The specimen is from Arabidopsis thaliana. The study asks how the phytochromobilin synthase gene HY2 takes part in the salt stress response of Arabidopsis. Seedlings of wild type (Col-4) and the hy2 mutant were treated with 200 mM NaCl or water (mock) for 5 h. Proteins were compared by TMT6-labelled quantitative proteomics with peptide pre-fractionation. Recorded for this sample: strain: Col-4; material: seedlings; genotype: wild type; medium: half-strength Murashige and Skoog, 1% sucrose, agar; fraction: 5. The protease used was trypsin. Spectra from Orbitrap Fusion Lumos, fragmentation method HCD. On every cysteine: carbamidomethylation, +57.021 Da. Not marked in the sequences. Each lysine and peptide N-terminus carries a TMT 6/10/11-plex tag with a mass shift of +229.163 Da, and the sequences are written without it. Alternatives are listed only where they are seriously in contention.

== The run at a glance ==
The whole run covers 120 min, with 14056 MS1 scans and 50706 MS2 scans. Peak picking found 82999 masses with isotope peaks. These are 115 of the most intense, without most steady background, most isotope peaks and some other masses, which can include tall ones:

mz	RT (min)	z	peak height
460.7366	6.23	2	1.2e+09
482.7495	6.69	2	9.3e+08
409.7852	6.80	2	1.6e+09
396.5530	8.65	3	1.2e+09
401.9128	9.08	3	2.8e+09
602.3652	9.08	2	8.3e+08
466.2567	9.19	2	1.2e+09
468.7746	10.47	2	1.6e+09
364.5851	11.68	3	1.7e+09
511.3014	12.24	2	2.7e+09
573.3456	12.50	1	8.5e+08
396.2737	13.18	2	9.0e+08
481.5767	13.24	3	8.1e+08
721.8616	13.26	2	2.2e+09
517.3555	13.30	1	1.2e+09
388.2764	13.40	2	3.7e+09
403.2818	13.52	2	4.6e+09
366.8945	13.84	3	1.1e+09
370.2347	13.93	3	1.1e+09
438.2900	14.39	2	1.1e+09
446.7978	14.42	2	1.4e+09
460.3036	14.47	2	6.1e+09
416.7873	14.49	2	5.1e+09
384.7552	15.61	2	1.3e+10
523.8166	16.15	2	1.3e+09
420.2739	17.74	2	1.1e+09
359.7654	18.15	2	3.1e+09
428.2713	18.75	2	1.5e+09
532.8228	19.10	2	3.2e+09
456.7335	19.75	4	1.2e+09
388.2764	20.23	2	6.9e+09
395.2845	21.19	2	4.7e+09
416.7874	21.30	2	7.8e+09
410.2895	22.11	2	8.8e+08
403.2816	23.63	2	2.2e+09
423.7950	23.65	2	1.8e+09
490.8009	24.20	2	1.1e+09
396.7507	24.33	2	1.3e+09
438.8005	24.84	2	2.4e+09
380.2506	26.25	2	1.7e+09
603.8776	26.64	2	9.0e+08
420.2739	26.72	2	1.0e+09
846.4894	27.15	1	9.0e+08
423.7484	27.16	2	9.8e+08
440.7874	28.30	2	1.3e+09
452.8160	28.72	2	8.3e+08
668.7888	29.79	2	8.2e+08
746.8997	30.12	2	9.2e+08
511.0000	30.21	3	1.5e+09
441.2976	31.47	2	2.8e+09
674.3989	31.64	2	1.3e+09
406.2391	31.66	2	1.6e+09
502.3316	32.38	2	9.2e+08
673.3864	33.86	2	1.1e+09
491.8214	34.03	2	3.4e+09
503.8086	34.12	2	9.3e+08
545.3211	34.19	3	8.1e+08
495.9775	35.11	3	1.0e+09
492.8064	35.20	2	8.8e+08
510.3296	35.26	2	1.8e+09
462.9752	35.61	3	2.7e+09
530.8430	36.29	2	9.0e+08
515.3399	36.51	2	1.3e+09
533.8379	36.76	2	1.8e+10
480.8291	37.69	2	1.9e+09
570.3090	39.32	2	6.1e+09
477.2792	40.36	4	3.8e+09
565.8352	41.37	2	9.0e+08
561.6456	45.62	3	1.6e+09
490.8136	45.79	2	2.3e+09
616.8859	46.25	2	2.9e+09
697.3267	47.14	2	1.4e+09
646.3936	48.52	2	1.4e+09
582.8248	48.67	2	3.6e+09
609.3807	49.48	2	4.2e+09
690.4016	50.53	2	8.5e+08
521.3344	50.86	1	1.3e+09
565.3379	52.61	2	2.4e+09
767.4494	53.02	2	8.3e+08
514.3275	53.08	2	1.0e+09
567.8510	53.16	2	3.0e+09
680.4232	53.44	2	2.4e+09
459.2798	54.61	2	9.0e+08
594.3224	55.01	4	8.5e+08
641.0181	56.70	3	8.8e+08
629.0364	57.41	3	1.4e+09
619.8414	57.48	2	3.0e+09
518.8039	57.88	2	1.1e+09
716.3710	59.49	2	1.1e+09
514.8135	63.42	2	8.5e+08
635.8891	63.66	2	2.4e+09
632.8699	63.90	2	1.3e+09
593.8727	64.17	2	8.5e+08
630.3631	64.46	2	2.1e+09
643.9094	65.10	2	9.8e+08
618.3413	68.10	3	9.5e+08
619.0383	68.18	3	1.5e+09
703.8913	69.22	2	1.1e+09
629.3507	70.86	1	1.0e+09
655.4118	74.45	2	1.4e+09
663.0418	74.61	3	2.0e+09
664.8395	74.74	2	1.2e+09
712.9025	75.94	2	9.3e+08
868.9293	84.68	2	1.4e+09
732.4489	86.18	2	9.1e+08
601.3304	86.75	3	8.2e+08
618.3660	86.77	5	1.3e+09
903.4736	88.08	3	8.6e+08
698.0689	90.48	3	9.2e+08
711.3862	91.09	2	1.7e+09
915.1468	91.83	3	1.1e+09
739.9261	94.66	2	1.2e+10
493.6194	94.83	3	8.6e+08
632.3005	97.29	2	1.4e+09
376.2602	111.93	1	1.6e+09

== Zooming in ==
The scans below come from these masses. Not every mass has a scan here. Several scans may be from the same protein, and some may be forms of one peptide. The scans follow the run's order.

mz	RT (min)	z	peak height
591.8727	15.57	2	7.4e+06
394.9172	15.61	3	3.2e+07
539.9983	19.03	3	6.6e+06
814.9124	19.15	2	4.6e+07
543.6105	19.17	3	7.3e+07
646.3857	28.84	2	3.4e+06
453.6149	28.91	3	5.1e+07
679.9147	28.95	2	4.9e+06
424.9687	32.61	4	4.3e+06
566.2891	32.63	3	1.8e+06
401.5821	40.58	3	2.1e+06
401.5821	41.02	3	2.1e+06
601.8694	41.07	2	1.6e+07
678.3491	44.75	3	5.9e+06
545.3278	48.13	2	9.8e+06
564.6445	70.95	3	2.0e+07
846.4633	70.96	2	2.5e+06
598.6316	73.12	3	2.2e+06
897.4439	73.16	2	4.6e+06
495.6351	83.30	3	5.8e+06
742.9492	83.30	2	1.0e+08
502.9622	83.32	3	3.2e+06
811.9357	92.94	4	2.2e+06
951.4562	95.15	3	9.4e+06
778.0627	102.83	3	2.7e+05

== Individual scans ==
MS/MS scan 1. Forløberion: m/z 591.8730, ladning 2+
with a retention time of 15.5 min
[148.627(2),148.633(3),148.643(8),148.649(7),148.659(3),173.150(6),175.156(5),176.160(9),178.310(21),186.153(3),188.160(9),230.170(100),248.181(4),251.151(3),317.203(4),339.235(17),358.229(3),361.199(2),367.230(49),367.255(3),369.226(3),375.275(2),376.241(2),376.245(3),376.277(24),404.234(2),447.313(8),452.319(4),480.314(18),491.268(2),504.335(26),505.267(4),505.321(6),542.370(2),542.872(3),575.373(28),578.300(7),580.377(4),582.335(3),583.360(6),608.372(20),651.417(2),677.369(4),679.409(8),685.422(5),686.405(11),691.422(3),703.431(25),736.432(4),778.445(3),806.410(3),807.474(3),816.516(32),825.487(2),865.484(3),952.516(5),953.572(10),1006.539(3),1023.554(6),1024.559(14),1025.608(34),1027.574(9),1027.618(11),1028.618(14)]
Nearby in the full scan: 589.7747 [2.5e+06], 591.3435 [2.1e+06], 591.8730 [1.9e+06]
Peptide: HLQAGAK (0.99)
Interpreted peaks:
y1: 376.28
y2: 447.31
y3: 504.34
y4: 575.37
y5: 703.43
y6: 816.52
b1: 367.23
b2: 480.31
b3: 608.37
b4: 679.41
b5: 736.43
b6: 807.47
b6^2: 404.23
y5-NH3: 686.41
a1: 339.24
a2: 452.32
a3: 580.38
a4: 651.42
p-NH3^2: 583.36
intact tag: 230.17
Another precursor seems to contribute: SSSSVEK (2+, m/z 591.35): b3 491.27, y2 505.32, b4 578.30, b5 677.37, y4 691.42, b6 806.41, y6 865.48

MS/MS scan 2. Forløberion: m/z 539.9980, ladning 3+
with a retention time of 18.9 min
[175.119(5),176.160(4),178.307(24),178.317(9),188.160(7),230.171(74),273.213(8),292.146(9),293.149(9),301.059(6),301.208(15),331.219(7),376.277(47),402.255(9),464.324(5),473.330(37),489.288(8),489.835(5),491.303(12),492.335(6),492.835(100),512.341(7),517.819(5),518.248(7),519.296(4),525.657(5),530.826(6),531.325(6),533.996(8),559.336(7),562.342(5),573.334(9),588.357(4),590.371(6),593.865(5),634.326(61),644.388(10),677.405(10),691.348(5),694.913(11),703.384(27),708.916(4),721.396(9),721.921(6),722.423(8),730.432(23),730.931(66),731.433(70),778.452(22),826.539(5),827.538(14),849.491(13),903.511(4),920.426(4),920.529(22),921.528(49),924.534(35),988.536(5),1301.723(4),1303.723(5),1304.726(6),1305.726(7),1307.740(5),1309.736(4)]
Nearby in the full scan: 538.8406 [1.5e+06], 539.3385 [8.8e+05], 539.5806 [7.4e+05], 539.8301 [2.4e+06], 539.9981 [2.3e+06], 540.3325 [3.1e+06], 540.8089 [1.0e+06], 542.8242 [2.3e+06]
Peptide: TTSDGPKPK (0.99)
Interpreted peaks:
y1: 376.28
y2: 473.33
y4^2: 464.32
y5^2: 492.84
y7^2: 593.87
y8^2: 644.39
b1: 331.22
b3: 519.30
b4: 634.33
b5: 691.35
b7^2: 573.33
a3: 491.30
p-H2O^3: 534.00
internal GPK: 512.34
intact tag: 230.17

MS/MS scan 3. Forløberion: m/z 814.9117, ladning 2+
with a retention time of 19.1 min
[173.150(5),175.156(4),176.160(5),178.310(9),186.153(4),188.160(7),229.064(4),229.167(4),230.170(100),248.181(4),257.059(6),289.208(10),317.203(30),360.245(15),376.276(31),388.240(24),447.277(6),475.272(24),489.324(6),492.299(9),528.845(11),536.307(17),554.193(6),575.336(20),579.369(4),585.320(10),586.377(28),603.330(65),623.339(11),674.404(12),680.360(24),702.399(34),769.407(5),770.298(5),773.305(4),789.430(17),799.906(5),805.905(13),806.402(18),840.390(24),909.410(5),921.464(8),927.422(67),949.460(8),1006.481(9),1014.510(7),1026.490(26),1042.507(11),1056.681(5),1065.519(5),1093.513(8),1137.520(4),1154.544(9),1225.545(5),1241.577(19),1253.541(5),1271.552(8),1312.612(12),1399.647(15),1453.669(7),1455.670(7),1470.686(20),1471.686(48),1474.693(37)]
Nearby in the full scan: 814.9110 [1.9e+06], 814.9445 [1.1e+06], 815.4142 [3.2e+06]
Peptide: SASQVSCGSCK (0.99)
Interpreted peaks:
y1: 376.28
y2: 536.31
y3: 623.34
y4: 680.36
y5: 840.39
y6: 927.42
y7: 1026.49
y8: 1154.54
y9: 1241.58
y10: 1312.61
b1: 317.20
b2: 388.24
b3: 475.27
b4: 603.33
b5: 702.40
b6: 789.43
b7: 949.46
b8: 1006.48
b9: 1093.51
b10: 1253.54
y6-H2O: 909.41
y8-NH3: 1137.52
b4-H2O: 585.32
a1: 289.21
a2: 360.25
a3: 447.28
a4: 575.34
a5: 674.40
a7: 921.46
a9: 1065.52
a10: 1225.55
p-H2O^2: 805.91
p-NH3^2: 806.40
intact tag: 230.17

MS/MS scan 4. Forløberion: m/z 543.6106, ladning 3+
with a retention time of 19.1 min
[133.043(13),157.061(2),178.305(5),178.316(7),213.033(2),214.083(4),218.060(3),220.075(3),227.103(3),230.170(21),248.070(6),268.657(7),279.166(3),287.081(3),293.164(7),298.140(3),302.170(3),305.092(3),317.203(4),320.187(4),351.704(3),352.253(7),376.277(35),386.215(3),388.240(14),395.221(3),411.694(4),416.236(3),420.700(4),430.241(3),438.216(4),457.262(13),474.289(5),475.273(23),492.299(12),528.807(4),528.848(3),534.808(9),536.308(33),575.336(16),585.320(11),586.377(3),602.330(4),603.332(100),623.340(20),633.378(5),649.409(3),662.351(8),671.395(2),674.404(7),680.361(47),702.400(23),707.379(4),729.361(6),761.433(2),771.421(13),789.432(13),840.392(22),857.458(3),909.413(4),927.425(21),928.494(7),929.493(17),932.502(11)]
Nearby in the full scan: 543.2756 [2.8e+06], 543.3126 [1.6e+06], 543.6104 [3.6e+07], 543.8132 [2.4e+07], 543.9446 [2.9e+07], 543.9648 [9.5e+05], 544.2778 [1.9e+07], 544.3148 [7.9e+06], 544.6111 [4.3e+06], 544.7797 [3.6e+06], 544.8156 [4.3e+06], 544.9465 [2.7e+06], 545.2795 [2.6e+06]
Same neutral mass as scan 3, in a different charge state and at about the same time. The peaks in common include that scan's b5, b6, y1, y2, y3, y4, y5 and y6.
Peptide: SASQVSCGSCK (0.99)
Interpreted peaks:
y1: 376.28
y2: 536.31
y2^2: 268.66
y3: 623.34
y4: 680.36
y5: 840.39
y5^2: 420.70
y6: 927.43
b1: 317.20
b2: 388.24
b3: 475.27
b4: 603.33
b5: 702.40
b6: 789.43
y4-H2O: 662.35
y5-H2O^2: 411.69
y6-H2O: 909.41
b3-H2O: 457.26
b4-H2O: 585.32
b6-H2O: 771.42
a4: 575.34
a5: 674.40
a6: 761.43
internal CG: 218.06
internal SC-CO: 220.08
internal SC: 248.07
internal SCG-H2O: 287.08
internal SCG: 305.09
immonium C(cam): 133.04
intact tag: 230.17

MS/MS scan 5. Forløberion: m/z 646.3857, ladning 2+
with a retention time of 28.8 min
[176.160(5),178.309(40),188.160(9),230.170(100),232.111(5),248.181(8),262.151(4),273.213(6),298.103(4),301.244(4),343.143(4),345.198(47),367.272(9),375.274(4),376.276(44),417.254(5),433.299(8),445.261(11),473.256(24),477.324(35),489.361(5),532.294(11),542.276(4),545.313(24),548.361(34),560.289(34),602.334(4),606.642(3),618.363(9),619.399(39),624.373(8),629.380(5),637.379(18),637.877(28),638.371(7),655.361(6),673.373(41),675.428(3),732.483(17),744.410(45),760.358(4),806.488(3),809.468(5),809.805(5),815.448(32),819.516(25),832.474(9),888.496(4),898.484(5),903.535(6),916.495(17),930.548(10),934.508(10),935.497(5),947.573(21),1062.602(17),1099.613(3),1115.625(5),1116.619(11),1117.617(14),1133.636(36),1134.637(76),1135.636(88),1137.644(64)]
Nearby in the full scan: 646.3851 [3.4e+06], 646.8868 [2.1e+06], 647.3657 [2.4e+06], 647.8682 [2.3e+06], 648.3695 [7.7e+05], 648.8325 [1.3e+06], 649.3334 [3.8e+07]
Peptide: DQSLAATK (0.99)
Interpreted peaks:
y1: 376.28
y2: 477.32
y3: 548.36
y4: 619.40
y5: 732.48
y6: 819.52
y7: 947.57
b1: 345.20
b2: 473.26
b3: 560.29
b4: 673.37
b5: 744.41
b6: 815.45
b7: 916.50
y7-NH3: 930.55
b3-H2O: 542.28
b4-H2O: 655.36
b7-H2O: 898.48
a2: 445.26
a3: 532.29
a7: 888.50
p-H2O^2: 637.38
p-NH3^2: 637.88
intact tag: 230.17

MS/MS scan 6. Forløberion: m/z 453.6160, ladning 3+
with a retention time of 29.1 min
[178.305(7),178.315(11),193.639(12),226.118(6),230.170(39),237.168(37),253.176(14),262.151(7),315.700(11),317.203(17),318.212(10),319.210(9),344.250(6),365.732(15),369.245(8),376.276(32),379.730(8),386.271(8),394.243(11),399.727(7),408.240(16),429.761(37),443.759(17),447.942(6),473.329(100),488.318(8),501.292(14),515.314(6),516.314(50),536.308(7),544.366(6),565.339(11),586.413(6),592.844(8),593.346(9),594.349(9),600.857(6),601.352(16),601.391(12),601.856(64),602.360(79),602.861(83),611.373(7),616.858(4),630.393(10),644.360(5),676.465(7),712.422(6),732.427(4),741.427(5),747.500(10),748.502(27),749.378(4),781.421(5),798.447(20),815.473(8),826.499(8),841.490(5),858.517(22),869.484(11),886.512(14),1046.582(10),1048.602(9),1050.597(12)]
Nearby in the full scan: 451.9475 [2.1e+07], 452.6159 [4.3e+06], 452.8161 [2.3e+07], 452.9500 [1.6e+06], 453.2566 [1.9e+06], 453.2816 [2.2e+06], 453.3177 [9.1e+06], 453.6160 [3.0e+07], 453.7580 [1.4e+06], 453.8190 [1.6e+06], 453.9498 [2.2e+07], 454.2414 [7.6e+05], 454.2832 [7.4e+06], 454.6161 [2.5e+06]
Peptide: RFPQGAPK (0.99)
Interpreted peaks:
y1: 376.28
y2: 473.33
y2^2: 237.17
y3: 544.37
y4: 601.39
y6: 826.50
b1: 386.27
b1^2: 193.64
b3: 630.39
b3^2: 315.70
b4^2: 379.73
b5: 815.47
b5^2: 408.24
b6: 886.51
b6^2: 443.76
y5-NH3: 712.42
b2-NH3: 516.31
b4-NH3: 741.43
b5-NH3: 798.45
b5-NH3^2: 399.73
b6-NH3: 869.48
a6: 858.52
p-NH3^3: 447.94
internal GAP: 226.12
intact tag: 230.17

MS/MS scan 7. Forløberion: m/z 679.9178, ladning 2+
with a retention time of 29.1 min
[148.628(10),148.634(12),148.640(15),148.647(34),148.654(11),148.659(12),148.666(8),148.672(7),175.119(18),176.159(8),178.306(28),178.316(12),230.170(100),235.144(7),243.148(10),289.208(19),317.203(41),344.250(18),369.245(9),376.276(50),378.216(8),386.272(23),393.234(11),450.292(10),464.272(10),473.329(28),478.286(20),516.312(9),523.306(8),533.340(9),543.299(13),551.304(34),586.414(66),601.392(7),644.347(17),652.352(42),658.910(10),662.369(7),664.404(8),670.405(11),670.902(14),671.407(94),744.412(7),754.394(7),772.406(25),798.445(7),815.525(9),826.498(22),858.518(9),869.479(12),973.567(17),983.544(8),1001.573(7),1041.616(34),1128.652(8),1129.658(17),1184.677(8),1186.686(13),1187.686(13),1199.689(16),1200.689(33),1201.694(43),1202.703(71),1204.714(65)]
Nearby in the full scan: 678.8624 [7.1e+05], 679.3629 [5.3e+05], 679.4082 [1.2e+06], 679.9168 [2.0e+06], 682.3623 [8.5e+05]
The same neutral mass as scan 6, in a different charge state and at about the same time. Shared peaks include scan 6's b1, y1, y2, y4 and y6.
Peptide: RFPQGAPK (0.95)
Interpreted peaks:
y1: 376.28
y2: 473.33
y4: 601.39
y6: 826.50
y7: 973.57
b1: 386.27
b2: 533.34
b2-NH3: 516.31
b5-NH3: 798.45
b6-NH3: 869.48
p-NH3^2: 671.41
intact tag: 230.17
Another precursor seems to contribute: SPETQPIK (2+, m/z 679.41): b3 543.30, y3 586.41, b4 644.35, b5 772.41, y5 815.53, y7 1041.62

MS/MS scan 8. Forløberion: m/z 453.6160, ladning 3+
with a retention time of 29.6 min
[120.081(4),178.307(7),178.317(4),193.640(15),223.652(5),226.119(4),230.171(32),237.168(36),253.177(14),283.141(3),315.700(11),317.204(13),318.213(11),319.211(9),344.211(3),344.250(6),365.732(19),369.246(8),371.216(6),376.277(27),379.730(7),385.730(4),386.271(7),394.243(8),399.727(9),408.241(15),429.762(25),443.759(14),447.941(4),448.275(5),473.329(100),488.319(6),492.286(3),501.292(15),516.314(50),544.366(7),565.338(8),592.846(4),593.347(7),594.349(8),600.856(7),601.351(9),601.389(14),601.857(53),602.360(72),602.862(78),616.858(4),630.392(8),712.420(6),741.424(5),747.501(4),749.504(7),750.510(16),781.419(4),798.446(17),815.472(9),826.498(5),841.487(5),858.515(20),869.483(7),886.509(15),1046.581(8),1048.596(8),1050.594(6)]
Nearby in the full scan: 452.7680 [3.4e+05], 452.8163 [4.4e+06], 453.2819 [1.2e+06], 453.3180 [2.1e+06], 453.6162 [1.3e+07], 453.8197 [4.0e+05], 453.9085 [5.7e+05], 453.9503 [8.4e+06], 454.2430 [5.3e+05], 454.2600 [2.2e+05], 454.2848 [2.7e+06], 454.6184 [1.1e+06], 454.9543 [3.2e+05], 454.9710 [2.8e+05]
The same precursor as scan 6. Recurring here: that scan's b6, b6^2, y1, y2, y2^2, y3, y4 and y6.
Peptide: RFPQGAPK (0.99)
Interpreted peaks:
y1: 376.28
y2: 473.33
y2^2: 237.17
y3: 544.37
y4: 601.39
y6: 826.50
b1: 386.27
b1^2: 193.64
b3: 630.39
b3^2: 315.70
b4^2: 379.73
b5: 815.47
b5^2: 408.24
b6: 886.51
b6^2: 443.76
b7^2: 492.29
y5-NH3: 712.42
b2-NH3: 516.31
b4-NH3: 741.42
b4-NH3^2: 371.22
b5-NH3: 798.45
b5-NH3^2: 399.73
b6-NH3: 869.48
a6: 858.52
p-NH3^3: 447.94
internal PQ: 226.12
internal PQG: 283.14
immonium F: 120.08
intact tag: 230.17
p-NH3^3 13C: 448.28

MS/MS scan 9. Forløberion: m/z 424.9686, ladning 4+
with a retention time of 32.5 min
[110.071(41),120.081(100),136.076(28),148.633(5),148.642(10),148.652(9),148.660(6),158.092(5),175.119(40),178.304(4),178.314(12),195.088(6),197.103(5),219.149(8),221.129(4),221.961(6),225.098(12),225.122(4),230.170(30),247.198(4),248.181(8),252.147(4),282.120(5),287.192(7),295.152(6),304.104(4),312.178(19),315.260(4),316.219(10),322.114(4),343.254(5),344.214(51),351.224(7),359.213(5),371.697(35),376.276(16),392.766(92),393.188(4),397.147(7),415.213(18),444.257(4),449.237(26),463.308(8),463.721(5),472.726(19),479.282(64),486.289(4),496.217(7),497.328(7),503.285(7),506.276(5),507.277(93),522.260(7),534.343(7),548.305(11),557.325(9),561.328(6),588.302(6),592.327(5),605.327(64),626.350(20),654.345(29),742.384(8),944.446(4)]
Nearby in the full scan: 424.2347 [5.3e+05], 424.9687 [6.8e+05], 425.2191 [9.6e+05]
Peptide: GGYFVDSHGVHHR (0.99)
Interpreted peaks:
y1: 175.12
y2: 312.18
y3: 449.24
y3^2: 225.12
y4: 548.31
y5: 605.33
y6: 742.38
y6^2: 371.70
y7^2: 415.21
y8: 944.45
y8^2: 472.73
y9^2: 522.26
b1: 287.19
b2: 344.21
b3: 507.28
b4: 654.35
y1-NH3: 158.09
y2-NH3: 295.15
y5-NH3: 588.30
y8-H2O^2: 463.72
a2: 316.22
a3: 479.28
a4: 626.35
internal HG: 195.09
internal SH-CO: 197.10
internal SH: 225.10
internal SHG: 282.12
internal DSHG: 397.15
immonium H: 110.07
immonium F: 120.08
immonium Y: 136.08
intact tag: 230.17

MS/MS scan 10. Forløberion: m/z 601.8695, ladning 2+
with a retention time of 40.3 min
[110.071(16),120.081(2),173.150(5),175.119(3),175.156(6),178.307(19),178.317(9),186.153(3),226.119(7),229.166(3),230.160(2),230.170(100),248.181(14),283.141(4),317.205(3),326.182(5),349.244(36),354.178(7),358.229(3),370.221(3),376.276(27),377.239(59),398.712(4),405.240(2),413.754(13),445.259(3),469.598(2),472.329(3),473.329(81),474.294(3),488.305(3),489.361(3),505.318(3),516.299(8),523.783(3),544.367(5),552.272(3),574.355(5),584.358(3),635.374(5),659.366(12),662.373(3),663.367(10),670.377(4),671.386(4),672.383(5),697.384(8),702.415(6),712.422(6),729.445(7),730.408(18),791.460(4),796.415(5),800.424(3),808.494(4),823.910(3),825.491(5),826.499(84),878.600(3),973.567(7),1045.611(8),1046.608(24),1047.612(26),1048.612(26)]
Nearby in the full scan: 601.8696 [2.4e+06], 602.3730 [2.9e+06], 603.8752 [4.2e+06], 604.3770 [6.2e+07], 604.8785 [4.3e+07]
Against scan 7, the neutral mass is about 156.10 Da lighter. Shared peaks include scan 7's y1, y2 and y6. Shifted by that mass: scan 7's b2 to 377.24 (b1 here).
Peptide: FPQGAPK (0.95)
Interpreted peaks:
y1: 376.28
y2: 473.33
y3: 544.37
y5: 729.45
y6: 826.50
y6^2: 413.75
b1: 377.24
b2: 474.29
b4: 659.37
b5: 730.41
y4-NH3: 584.36
y5-NH3: 712.42
y6-NH3^2: 405.24
a1: 349.24
a3: 574.36
a5: 702.42
internal PQ: 226.12
internal PQG: 283.14
internal PQGA: 354.18
immonium F: 120.08
intact tag: 230.17

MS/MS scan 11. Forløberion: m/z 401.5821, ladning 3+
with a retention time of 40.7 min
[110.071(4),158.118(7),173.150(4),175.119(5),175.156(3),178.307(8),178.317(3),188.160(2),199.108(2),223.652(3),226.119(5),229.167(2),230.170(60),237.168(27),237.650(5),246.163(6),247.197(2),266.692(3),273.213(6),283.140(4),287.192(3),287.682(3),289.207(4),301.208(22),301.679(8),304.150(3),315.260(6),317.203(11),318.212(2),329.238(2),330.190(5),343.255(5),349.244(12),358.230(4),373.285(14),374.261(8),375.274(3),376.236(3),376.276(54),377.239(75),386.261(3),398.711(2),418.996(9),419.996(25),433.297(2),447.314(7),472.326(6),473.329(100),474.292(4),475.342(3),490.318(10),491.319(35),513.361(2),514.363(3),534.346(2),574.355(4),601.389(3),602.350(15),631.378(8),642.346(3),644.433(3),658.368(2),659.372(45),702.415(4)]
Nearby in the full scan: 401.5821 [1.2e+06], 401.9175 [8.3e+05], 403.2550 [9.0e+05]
Same neutral mass as scan 10, at another charge and at about the same time. Recurring here: that scan's b1, b2, b4, y1 and y2.
Peptide: FPQGAPK (0.99)
Interpreted peaks:
y1: 376.28
y2: 473.33
y2^2: 237.17
y4: 601.39
b1: 377.24
b2: 474.29
b3: 602.35
b4: 659.37
b4-NH3: 642.35
a1: 349.24
a3: 574.36
a4: 631.38
internal PQ: 226.12
internal PQG: 283.14
intact tag: 230.17

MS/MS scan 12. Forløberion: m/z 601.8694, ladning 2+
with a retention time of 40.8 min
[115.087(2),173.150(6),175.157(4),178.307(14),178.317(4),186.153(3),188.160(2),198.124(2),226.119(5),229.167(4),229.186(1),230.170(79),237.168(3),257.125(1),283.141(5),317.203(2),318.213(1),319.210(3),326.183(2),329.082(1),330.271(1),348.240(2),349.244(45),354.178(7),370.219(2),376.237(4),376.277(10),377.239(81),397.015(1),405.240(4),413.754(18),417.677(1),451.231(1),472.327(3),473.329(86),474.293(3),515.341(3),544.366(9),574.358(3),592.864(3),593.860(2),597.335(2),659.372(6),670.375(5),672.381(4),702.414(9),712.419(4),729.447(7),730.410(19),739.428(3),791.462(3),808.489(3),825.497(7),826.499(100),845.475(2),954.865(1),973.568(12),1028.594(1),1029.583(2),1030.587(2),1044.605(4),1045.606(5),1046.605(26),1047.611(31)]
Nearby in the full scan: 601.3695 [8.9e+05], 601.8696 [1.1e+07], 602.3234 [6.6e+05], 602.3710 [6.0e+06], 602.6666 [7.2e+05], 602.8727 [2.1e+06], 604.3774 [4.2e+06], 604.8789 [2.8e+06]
The same precursor as scan 10 and at about the same time. Shared peaks include that scan's b4, b5, y1, y2, y3, y5, y6 and y6^2.
Peptide: FPQGAPK (0.98)
Interpreted peaks:
y1: 376.28
y2: 473.33
y3: 544.37
y5: 729.45
y6: 826.50
y6^2: 413.75
b1: 377.24
b2: 474.29
b4: 659.37
b5: 730.41
y5-NH3: 712.42
y6-NH3^2: 405.24
a1: 349.24
a3: 574.36
a5: 702.41
p-H2O^2: 592.86
internal PQ-CO: 198.12
internal PQ: 226.12
internal QGA: 257.13
internal PQG: 283.14
internal PQGA: 354.18
internal PQGAP: 451.23
intact tag: 230.17

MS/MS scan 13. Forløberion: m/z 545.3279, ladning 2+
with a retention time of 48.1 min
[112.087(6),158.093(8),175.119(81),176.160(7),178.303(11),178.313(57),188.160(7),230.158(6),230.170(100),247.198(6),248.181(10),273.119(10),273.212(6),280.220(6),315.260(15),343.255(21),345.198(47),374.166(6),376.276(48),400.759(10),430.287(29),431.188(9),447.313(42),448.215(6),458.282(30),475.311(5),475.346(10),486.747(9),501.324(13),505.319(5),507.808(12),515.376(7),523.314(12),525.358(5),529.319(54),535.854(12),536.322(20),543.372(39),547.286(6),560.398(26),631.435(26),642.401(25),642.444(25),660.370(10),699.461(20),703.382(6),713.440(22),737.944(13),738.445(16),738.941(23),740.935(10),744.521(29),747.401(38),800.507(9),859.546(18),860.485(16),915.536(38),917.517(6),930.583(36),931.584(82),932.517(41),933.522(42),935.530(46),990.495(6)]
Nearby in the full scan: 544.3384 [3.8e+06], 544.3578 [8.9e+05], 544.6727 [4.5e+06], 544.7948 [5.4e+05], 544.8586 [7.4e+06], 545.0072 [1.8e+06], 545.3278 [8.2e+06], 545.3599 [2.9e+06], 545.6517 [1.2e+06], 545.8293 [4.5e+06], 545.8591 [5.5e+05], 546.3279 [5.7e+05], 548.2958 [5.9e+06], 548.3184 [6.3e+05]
Peptide: LSLVGTDR (0.99)
Interpreted peaks:
y1: 175.12
y4: 448.22
y5: 547.29
y6: 660.37
y7: 747.40
b1: 343.26
b2: 430.29
b3: 543.37
b4: 642.44
b5: 699.46
b6: 800.51
b7: 915.54
y1-NH3: 158.09
y2-NH3: 273.12
y3-NH3: 374.17
y4-NH3: 431.19
b3-H2O: 525.36
a1: 315.26
a3: 515.38
p-H2O^2: 536.32
immonium R-NH3: 112.09
intact tag: 230.17

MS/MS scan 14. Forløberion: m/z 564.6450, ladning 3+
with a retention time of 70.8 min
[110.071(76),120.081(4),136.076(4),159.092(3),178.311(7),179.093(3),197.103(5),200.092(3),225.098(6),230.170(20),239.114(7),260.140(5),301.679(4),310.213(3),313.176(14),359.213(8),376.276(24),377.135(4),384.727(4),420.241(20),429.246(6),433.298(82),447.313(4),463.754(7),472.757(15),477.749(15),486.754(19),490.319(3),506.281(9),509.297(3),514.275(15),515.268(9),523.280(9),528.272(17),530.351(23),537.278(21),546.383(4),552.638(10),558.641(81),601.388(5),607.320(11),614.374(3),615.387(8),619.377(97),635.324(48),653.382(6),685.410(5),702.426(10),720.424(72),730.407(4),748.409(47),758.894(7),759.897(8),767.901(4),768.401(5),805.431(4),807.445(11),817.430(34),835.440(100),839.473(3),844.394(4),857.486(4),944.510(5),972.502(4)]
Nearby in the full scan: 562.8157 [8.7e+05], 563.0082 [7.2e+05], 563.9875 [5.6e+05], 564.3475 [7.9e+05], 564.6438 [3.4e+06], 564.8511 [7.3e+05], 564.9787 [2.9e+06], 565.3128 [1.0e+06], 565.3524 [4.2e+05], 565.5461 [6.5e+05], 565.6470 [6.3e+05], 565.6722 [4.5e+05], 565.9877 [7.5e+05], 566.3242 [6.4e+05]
Peptide: EFELSHTWGK (0.99)
Interpreted peaks:
y1: 376.28
y2: 433.30
y3: 619.38
y4: 720.42
y5: 857.49
y5^2: 429.25
y6: 944.51
y6^2: 472.76
b1: 359.21
b2: 506.28
b3: 635.32
b4: 748.41
b5: 835.44
b6: 972.50
b6^2: 486.75
b7^2: 537.28
y3-NH3^2: 301.68
y5-H2O: 839.47
y5-H2O^2: 420.24
y6-H2O^2: 463.75
b5-H2O: 817.43
b6-H2O^2: 477.75
b7-H2O^2: 528.27
a5: 807.45
p-H2O^3: 558.64
internal SH-CO: 197.10
internal SH: 225.10
internal HT: 239.11
immonium H: 110.07
immonium F: 120.08
immonium W: 159.09
intact tag: 230.17

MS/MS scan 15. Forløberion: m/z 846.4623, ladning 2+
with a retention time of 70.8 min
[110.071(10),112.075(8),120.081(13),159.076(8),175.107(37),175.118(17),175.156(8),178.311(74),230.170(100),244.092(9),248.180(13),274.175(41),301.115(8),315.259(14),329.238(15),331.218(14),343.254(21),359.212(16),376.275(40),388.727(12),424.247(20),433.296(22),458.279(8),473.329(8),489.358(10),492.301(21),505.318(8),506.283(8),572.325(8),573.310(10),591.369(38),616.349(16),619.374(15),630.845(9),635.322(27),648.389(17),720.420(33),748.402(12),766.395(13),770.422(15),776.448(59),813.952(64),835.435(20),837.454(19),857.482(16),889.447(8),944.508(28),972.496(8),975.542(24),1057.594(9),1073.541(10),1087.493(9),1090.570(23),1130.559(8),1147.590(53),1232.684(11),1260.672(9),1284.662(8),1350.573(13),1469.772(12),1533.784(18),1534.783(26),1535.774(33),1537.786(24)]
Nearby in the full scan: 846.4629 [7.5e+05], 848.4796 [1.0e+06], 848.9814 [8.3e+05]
The same neutral mass as scan 14, in a different charge state and at about the same time. Shared peaks include scan 14's b5, b6, y1, y2, y3, y4, y5 and y6.
Peptide: EFELSHTWGK (0.99)
Interpreted peaks:
y1: 376.28
y2: 433.30
y3: 619.37
y4: 720.42
y5: 857.48
y6: 944.51
y7: 1057.59
b1: 359.21
b2: 506.28
b3: 635.32
b4: 748.40
b5: 835.44
b6: 972.50
b7: 1073.54
a1: 331.22
p-H2O^2: 837.45
immonium H: 110.07
immonium F: 120.08
intact tag: 230.17

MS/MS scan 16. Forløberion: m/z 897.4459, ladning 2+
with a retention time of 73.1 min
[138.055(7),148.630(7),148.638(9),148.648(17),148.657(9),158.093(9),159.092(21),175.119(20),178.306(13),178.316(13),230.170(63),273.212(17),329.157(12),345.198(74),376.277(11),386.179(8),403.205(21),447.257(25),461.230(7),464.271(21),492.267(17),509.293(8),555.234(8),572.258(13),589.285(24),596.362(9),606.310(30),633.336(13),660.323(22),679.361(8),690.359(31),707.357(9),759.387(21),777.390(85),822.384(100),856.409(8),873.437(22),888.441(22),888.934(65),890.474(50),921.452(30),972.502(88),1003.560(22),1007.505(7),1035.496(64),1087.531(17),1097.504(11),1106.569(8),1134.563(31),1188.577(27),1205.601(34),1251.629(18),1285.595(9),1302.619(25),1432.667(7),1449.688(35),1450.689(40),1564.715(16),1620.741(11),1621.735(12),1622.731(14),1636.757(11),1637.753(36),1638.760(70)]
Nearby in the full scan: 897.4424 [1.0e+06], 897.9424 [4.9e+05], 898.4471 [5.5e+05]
Peptide: DFNTDVNVAWGNGR (0.99)
Interpreted peaks:
y1: 175.12
y4: 403.21
y5: 589.29
y6: 660.32
y7: 759.39
y8: 873.44
y9: 972.50
y10: 1087.53
y11: 1188.58
y12: 1302.62
y13: 1449.69
b1: 345.20
b2: 492.27
b3: 606.31
b4: 707.36
b5: 822.38
b6: 921.45
b7: 1035.50
b8: 1134.56
b9: 1205.60
y1-NH3: 158.09
y3-NH3: 329.16
y4-NH3: 386.18
y5-NH3: 572.26
y8-NH3: 856.41
y12-NH3: 1285.60
y13-NH3: 1432.67
a2: 464.27
a4: 679.36
a7: 1007.51
a8: 1106.57
p-H2O^2: 888.44
p-NH3^2: 888.93
immonium W: 159.09
intact tag: 230.17
y13 13C: 1450.69

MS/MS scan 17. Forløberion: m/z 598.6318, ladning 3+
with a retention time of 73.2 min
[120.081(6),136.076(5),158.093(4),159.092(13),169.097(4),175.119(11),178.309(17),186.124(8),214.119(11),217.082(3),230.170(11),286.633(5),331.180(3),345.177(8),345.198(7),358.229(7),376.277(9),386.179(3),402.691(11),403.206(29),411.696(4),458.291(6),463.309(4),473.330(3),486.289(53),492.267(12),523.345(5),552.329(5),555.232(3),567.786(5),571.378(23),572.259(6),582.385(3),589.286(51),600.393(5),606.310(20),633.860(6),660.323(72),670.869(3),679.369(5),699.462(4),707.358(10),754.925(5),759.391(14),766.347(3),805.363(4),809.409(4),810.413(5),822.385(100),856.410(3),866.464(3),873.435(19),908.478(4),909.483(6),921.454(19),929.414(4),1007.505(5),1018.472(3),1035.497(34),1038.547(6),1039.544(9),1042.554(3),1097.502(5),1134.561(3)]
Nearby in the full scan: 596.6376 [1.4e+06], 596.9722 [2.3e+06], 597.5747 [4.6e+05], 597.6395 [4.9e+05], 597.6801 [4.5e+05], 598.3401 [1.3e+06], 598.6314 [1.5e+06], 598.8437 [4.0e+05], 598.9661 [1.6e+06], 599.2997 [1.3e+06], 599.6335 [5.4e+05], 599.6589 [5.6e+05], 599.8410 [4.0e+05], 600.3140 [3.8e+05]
Same neutral mass as scan 16, at another charge and at about the same time. Recurring here: scan 16's b7, b8, y1, y4, y5, y6, y7 and y8.
Peptide: DFNTDVNVAWGNGR (0.99)
Interpreted peaks:
y1: 175.12
y4: 403.21
y5: 589.29
y6: 660.32
y7: 759.39
y8: 873.44
b1: 345.20
b2: 492.27
b3: 606.31
b4: 707.36
b5: 822.39
b6: 921.45
b7: 1035.50
b8: 1134.56
y1-NH3: 158.09
y4-NH3: 386.18
y5-NH3: 572.26
y5-NH3^2: 286.63
y8-NH3: 856.41
b5-NH3: 805.36
b7-NH3: 1018.47
a7: 1007.51
internal VN-CO: 186.12
internal VN: 214.12
internal TD: 217.08
immonium F: 120.08
immonium W: 159.09
intact tag: 230.17

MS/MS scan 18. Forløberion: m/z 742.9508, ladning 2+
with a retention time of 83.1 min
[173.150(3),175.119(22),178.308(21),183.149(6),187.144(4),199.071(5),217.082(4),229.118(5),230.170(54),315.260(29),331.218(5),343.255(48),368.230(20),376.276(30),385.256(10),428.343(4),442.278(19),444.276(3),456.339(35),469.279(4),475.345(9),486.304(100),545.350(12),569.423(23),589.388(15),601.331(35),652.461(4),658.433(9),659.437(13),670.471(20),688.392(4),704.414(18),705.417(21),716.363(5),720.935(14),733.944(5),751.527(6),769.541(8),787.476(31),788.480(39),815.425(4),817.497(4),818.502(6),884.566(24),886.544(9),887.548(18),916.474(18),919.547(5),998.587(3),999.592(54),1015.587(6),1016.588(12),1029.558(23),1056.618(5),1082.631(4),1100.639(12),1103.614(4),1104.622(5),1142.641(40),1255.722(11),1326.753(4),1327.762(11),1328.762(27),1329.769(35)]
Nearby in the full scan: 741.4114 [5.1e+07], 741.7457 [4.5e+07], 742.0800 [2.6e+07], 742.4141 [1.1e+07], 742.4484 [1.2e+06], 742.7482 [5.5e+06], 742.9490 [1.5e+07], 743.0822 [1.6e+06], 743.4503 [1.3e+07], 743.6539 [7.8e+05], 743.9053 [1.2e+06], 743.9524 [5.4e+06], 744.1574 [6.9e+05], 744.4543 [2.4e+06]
Peptide: IILTVDDTPIR (0.99)
Interpreted peaks:
y1: 175.12
y3: 385.26
y4: 486.30
y5: 601.33
y6: 716.36
y7: 815.43
y8: 916.47
y9: 1029.56
y10: 1142.64
b1: 343.26
b2: 456.34
b3: 569.42
b4: 670.47
b5: 769.54
b6: 884.57
b7: 999.59
b8: 1100.64
y3-NH3: 368.23
y4-NH3: 469.28
b4-H2O: 652.46
b5-H2O: 751.53
b8-H2O: 1082.63
a1: 315.26
a2: 428.34
p-H2O^2: 733.94
internal DT-H2O: 199.07
internal DT: 217.08
intact tag: 230.17

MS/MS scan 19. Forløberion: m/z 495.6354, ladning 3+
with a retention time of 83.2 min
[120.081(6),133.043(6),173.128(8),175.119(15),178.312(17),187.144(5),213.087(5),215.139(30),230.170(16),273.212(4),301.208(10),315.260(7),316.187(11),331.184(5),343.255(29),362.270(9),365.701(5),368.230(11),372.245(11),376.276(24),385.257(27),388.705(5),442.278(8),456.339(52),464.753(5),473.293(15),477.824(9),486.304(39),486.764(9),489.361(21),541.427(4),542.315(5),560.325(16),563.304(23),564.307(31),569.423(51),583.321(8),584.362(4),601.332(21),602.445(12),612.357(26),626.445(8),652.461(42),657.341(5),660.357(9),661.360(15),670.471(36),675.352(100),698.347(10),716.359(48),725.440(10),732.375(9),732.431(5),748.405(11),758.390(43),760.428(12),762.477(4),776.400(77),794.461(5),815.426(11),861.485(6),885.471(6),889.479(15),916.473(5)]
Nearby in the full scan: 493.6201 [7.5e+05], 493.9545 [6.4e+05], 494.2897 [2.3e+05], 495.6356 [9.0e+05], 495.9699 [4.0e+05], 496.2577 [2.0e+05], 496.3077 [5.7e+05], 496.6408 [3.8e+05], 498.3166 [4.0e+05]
The same neutral mass as scan 18, at another charge and at about the same time. The peaks in common include that scan's b4, y1, y3, y4, y5, y6, y7 and y8.
Peptide: IILTVDDTPIR (0.99)
Interpreted peaks:
y1: 175.12
y3: 385.26
y4: 486.30
y5: 601.33
y6: 716.36
y7: 815.43
y8: 916.47
b1: 343.26
b2: 456.34
b3: 569.42
b4: 670.47
y3-NH3: 368.23
y5-H2O: 583.32
y6-H2O: 698.35
b4-H2O: 652.46
a1: 315.26
a3: 541.43
intact tag: 230.17
Another precursor seems to contribute: VGPEICLLK (3+, m/z 496.31): y1 376.28, y2 489.36, y3 602.45, b4 612.36, b5 725.44, y4 762.48, b6 885.47

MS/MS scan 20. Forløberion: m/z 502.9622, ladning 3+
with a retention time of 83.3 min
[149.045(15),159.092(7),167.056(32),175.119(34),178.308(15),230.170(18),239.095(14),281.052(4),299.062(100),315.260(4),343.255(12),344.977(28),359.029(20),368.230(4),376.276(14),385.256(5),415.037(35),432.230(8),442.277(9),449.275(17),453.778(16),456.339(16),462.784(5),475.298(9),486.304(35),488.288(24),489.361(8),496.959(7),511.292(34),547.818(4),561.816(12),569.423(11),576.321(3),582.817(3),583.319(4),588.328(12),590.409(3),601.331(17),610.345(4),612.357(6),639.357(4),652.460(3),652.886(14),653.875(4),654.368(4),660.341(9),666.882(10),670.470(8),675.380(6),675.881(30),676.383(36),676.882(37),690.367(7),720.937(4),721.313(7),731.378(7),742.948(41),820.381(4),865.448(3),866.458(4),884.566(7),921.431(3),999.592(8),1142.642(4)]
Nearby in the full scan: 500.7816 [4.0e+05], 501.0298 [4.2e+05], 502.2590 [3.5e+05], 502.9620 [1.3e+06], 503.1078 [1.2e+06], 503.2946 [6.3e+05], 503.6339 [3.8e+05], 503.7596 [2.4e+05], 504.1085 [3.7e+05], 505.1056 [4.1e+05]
Against scan 18, this peptide measures about 21.98 Da heavier. Shared peaks include scan 18's b1, b2, b3, b4, y1, y3, y4 and y5.
Peptide: IILTVDDTPIR and a sodium ion in place of a proton (+21.982 Da), position not fixed by the fragments (0.90)
Interpreted peaks:
y1: 175.12
y3: 385.26
y4: 486.30
y5: 601.33
y10^2: 582.82
b1: 343.26
b2: 456.34
b3: 569.42
b4: 670.47
y3-NH3: 368.23
y5-H2O: 583.32
y6-NH3: 721.31
y7-NH3: 820.38
y8-NH3: 921.43
b4-H2O: 652.46
a1: 315.26
p-H2O^3: 496.96
intact tag: 230.17

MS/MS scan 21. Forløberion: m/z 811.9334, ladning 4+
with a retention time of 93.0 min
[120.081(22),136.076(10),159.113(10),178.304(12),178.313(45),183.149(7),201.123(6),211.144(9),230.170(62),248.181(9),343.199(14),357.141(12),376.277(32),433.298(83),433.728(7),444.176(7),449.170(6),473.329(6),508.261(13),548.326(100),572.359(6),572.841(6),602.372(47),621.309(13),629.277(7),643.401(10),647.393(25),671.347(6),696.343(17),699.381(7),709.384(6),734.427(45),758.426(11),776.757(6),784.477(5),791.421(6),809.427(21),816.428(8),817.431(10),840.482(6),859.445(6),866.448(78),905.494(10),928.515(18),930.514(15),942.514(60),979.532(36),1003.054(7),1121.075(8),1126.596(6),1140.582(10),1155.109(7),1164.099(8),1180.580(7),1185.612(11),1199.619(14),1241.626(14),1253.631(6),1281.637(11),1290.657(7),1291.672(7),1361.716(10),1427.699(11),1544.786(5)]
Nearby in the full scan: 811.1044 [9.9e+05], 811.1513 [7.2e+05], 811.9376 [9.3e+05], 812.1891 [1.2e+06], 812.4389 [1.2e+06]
Peptide: YDSTLGIFDADVKPSGDSALSVDGK (0.99)
Interpreted peaks:
y1: 376.28
y2: 433.30
y3: 548.33
y4: 647.39
y5: 734.43
y12: 1361.72
b2: 508.26
b4: 696.34
b5: 809.43
b6: 866.45
b7: 979.53
b8: 1126.60
b9: 1241.63
b11: 1427.70
b13^2: 942.51
b18^2: 1164.10
b19^2: 1199.62
b5-H2O: 791.42
b21-H2O^2: 1290.66
internal LS: 201.12
internal PSGD: 357.14
internal PSGDS: 444.18
internal FDAD: 449.17
internal DVK: 572.36
internal ADVK: 643.40
immonium F: 120.08
immonium Y: 136.08
intact tag: 230.17

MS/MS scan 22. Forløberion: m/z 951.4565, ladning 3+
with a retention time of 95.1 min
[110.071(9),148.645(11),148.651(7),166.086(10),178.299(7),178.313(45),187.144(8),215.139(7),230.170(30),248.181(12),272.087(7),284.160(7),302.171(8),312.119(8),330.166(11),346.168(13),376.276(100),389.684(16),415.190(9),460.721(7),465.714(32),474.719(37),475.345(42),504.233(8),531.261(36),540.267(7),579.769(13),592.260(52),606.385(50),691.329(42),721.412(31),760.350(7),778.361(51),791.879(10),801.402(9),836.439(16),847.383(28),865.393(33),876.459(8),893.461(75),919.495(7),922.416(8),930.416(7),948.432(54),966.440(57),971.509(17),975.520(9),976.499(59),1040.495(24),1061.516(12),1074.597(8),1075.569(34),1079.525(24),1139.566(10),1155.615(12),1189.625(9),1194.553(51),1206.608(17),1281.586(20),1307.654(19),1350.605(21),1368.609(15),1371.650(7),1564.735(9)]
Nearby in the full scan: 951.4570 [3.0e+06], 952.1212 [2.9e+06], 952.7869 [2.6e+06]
Peptide: CSDVSSTIDSSLTMVM[Oxidation]GDDMVK (0.99)
Interpreted peaks:
y1: 376.28
y2: 475.35
y3: 606.39
y4: 721.41
y5: 836.44
y6: 893.46
y7: 1040.50
y8: 1139.57
y10: 1371.65
b3: 592.26
b4: 691.33
b5: 778.36
b6: 865.39
b7: 966.44
b8: 1079.53
b9: 1194.55
b10: 1281.59
b11: 1368.61
y7-CH4SO: 976.50
y8-CH4SO: 1075.57
y9-CH4SO: 1206.61
y10-CH4SO: 1307.65
b5-H2O: 760.35
b6-H2O: 847.38
b7-H2O: 948.43
b8-H2O: 1061.52
b11-H2O: 1350.61
b13-H2O: 1564.74
internal TI-CO: 187.14
internal TI: 215.14
internal STI-H2O: 284.16
internal STI: 302.17
internal TID: 330.17
intact tag: 230.17

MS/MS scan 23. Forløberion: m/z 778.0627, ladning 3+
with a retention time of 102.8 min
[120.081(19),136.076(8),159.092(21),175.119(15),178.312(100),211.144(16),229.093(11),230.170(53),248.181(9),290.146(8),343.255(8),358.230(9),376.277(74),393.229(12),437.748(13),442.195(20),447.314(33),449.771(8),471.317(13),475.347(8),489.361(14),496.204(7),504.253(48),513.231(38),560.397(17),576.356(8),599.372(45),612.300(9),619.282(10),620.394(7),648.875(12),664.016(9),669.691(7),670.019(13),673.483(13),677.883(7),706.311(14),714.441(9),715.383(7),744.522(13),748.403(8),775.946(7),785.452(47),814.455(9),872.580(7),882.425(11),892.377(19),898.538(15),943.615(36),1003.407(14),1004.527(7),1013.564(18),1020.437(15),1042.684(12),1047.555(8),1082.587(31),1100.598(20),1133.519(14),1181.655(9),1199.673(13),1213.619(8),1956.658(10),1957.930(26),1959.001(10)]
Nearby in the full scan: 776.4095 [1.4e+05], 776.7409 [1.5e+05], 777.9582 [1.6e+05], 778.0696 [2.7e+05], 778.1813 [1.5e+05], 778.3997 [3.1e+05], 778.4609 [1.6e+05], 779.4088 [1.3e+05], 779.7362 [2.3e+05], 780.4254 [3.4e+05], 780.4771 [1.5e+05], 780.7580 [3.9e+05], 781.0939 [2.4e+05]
Peptide: QLQWLDSVLQDASN[Deamidated]SNQR (0.99)
Interpreted peaks:
y1: 175.12
y4: 504.25
y5: 619.28
y6: 706.31
y8: 892.38
y9: 1020.44
y10: 1133.52
b1: 358.23
b2: 471.32
b3: 599.37
b4: 785.45
b5: 898.54
b6: 1013.56
b7: 1100.60
b8: 1199.67
y9-NH3: 1003.41
y17-NH3: 1957.93
b7-H2O: 1082.59
b8-H2O: 1181.66
immonium W: 159.09
intact tag: 230.17

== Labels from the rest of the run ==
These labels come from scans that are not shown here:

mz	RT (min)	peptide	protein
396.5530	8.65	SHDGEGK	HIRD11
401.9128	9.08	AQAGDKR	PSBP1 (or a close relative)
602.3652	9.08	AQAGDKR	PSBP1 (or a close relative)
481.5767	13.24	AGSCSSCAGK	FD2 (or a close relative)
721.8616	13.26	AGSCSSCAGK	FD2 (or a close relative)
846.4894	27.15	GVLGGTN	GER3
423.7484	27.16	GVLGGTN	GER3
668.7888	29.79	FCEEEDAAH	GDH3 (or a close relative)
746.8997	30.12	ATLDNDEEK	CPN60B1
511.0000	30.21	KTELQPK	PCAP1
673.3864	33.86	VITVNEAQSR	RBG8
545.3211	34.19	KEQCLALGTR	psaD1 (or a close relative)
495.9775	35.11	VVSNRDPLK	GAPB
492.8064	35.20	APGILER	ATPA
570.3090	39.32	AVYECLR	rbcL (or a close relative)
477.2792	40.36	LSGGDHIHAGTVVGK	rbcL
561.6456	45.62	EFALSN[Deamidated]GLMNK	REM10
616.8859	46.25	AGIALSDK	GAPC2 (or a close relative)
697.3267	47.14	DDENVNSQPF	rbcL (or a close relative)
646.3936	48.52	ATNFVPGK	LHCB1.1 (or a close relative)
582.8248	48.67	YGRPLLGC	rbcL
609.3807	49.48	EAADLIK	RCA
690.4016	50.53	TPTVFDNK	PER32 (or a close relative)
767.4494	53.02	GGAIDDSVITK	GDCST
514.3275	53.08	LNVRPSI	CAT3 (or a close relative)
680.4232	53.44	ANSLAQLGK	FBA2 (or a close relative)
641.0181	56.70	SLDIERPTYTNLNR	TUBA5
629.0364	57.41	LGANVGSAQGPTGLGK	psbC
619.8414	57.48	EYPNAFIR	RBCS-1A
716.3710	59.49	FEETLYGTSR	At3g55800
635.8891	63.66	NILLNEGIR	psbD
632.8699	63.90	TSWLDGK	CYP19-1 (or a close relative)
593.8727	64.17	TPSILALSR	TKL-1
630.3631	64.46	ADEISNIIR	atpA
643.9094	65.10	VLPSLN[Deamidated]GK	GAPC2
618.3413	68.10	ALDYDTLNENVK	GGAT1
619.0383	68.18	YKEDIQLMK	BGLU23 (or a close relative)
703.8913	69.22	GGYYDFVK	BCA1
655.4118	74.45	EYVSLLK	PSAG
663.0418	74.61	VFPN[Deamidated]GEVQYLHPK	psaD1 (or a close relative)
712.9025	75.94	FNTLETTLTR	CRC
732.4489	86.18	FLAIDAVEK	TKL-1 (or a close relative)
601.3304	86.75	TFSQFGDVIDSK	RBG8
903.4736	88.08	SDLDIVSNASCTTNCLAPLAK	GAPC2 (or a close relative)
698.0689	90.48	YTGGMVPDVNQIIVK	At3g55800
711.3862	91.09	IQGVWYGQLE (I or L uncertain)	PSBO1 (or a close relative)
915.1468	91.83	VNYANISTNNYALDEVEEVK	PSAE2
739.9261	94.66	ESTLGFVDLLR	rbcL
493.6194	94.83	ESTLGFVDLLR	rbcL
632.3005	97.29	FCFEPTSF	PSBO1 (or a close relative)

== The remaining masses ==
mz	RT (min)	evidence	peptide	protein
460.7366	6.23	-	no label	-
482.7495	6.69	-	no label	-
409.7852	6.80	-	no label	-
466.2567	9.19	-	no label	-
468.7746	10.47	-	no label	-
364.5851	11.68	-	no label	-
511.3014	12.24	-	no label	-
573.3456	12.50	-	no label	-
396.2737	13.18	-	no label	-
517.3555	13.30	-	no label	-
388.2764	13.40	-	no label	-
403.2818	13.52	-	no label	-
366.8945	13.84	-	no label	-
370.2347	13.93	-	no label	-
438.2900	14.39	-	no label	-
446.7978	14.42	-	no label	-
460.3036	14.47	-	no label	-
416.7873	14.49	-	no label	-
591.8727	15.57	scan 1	HLQAGAK	GAPA2
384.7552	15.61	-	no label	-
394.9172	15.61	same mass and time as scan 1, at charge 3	HLQAGAK	GAPA2
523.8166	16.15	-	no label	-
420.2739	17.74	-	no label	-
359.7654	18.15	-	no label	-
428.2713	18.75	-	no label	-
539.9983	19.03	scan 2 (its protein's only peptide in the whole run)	TTSDGPKPK	HMGB7 (rests on one peptide)
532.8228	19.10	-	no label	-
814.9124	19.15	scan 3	SASQVSCGSCK	HDT1
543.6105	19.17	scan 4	SASQVSCGSCK	HDT1
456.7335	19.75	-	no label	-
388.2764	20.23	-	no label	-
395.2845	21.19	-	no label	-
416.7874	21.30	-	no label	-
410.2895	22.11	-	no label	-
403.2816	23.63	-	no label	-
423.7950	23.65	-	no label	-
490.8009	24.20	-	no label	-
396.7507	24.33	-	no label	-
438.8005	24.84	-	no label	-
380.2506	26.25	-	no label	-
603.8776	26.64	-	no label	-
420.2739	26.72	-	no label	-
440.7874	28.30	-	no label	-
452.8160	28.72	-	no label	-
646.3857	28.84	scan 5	DQSLAATK	At4g24730
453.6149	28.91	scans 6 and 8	RFPQGAPK	XTH24
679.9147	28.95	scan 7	RFPQGAPK	XTH24
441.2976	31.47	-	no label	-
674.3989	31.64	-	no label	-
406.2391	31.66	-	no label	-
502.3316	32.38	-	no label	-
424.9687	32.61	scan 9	GGYFVDSHGVHHR	At4g24730
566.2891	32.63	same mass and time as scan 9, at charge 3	GGYFVDSHGVHHR	At4g24730
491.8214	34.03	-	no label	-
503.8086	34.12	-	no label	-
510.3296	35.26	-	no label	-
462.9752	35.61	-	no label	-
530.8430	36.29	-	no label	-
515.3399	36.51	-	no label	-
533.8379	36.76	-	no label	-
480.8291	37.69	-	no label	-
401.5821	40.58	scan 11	FPQGAPK	XTH24
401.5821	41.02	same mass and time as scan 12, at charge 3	FPQGAPK	XTH24
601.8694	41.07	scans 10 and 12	FPQGAPK	XTH24
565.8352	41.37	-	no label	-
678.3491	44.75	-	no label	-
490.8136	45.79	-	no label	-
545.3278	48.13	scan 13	LSLVGTDR	At4g24730
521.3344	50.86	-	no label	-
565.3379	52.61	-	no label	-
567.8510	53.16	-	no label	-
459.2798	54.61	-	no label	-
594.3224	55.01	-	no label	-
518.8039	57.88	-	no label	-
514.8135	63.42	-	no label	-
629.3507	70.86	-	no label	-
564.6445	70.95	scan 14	EFELSHTWGK	HDT1
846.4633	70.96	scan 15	EFELSHTWGK	HDT1
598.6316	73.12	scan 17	DFNTDVNVAWGNGR	XTH24
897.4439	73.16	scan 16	DFNTDVNVAWGNGR	XTH24
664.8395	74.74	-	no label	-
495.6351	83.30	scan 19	IILTVDDTPIR	XTH24
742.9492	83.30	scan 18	IILTVDDTPIR	XTH24
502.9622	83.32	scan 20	IILTVDDTPIR with a sodium ion in place of a proton (+21.982 Da) (unlocalised)	XTH24
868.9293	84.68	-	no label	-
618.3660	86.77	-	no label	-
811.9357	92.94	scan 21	YDSTLGIFDADVKPSGDSALSVDGK	GAPA2
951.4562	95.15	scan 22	CSDVSSTIDSSLTMVM[Oxidation]GDDMVK	GAPA2
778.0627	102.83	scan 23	QLQWLDSVLQDASN[Deamidated]SNQR	At4g24730
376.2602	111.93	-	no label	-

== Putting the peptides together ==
- Scans 1, 21 and 22: 3 peptides of Glyceraldehyde-3-phosphate dehydrogenase GAPA2, chloroplastic (GAPA2, Q9LPW0). These scans cover residues 111-135, 174-180 and 351-372 of its 399 residues.
- Scans 3, 4, 14 and 15: 2 peptides of Histone deacetylase HDT1 (HDT1, Q9FVE6). These scans cover residues 75-84 and 214-224 of its 245 residues.
- Scans 5, 9, 13 and 23: 4 peptides of Manganese-dependent ADP-ribose/CDP-alcohol diphosphatase (At4g24730, Q9SB68). These scans cover residues 73-80, 195-212, 259-271 and 296-303 of its 311 residues.
- Scans 6, 7, 8, 10, 11, 12, 16, 17, 18, 19 and 20: 4 peptides of Xyloglucan endotransglucosylase/hydrolase protein 24 (XTH24, P24806). These scans cover residues 23-36, 152-162 and 256-263 of its 269 residues.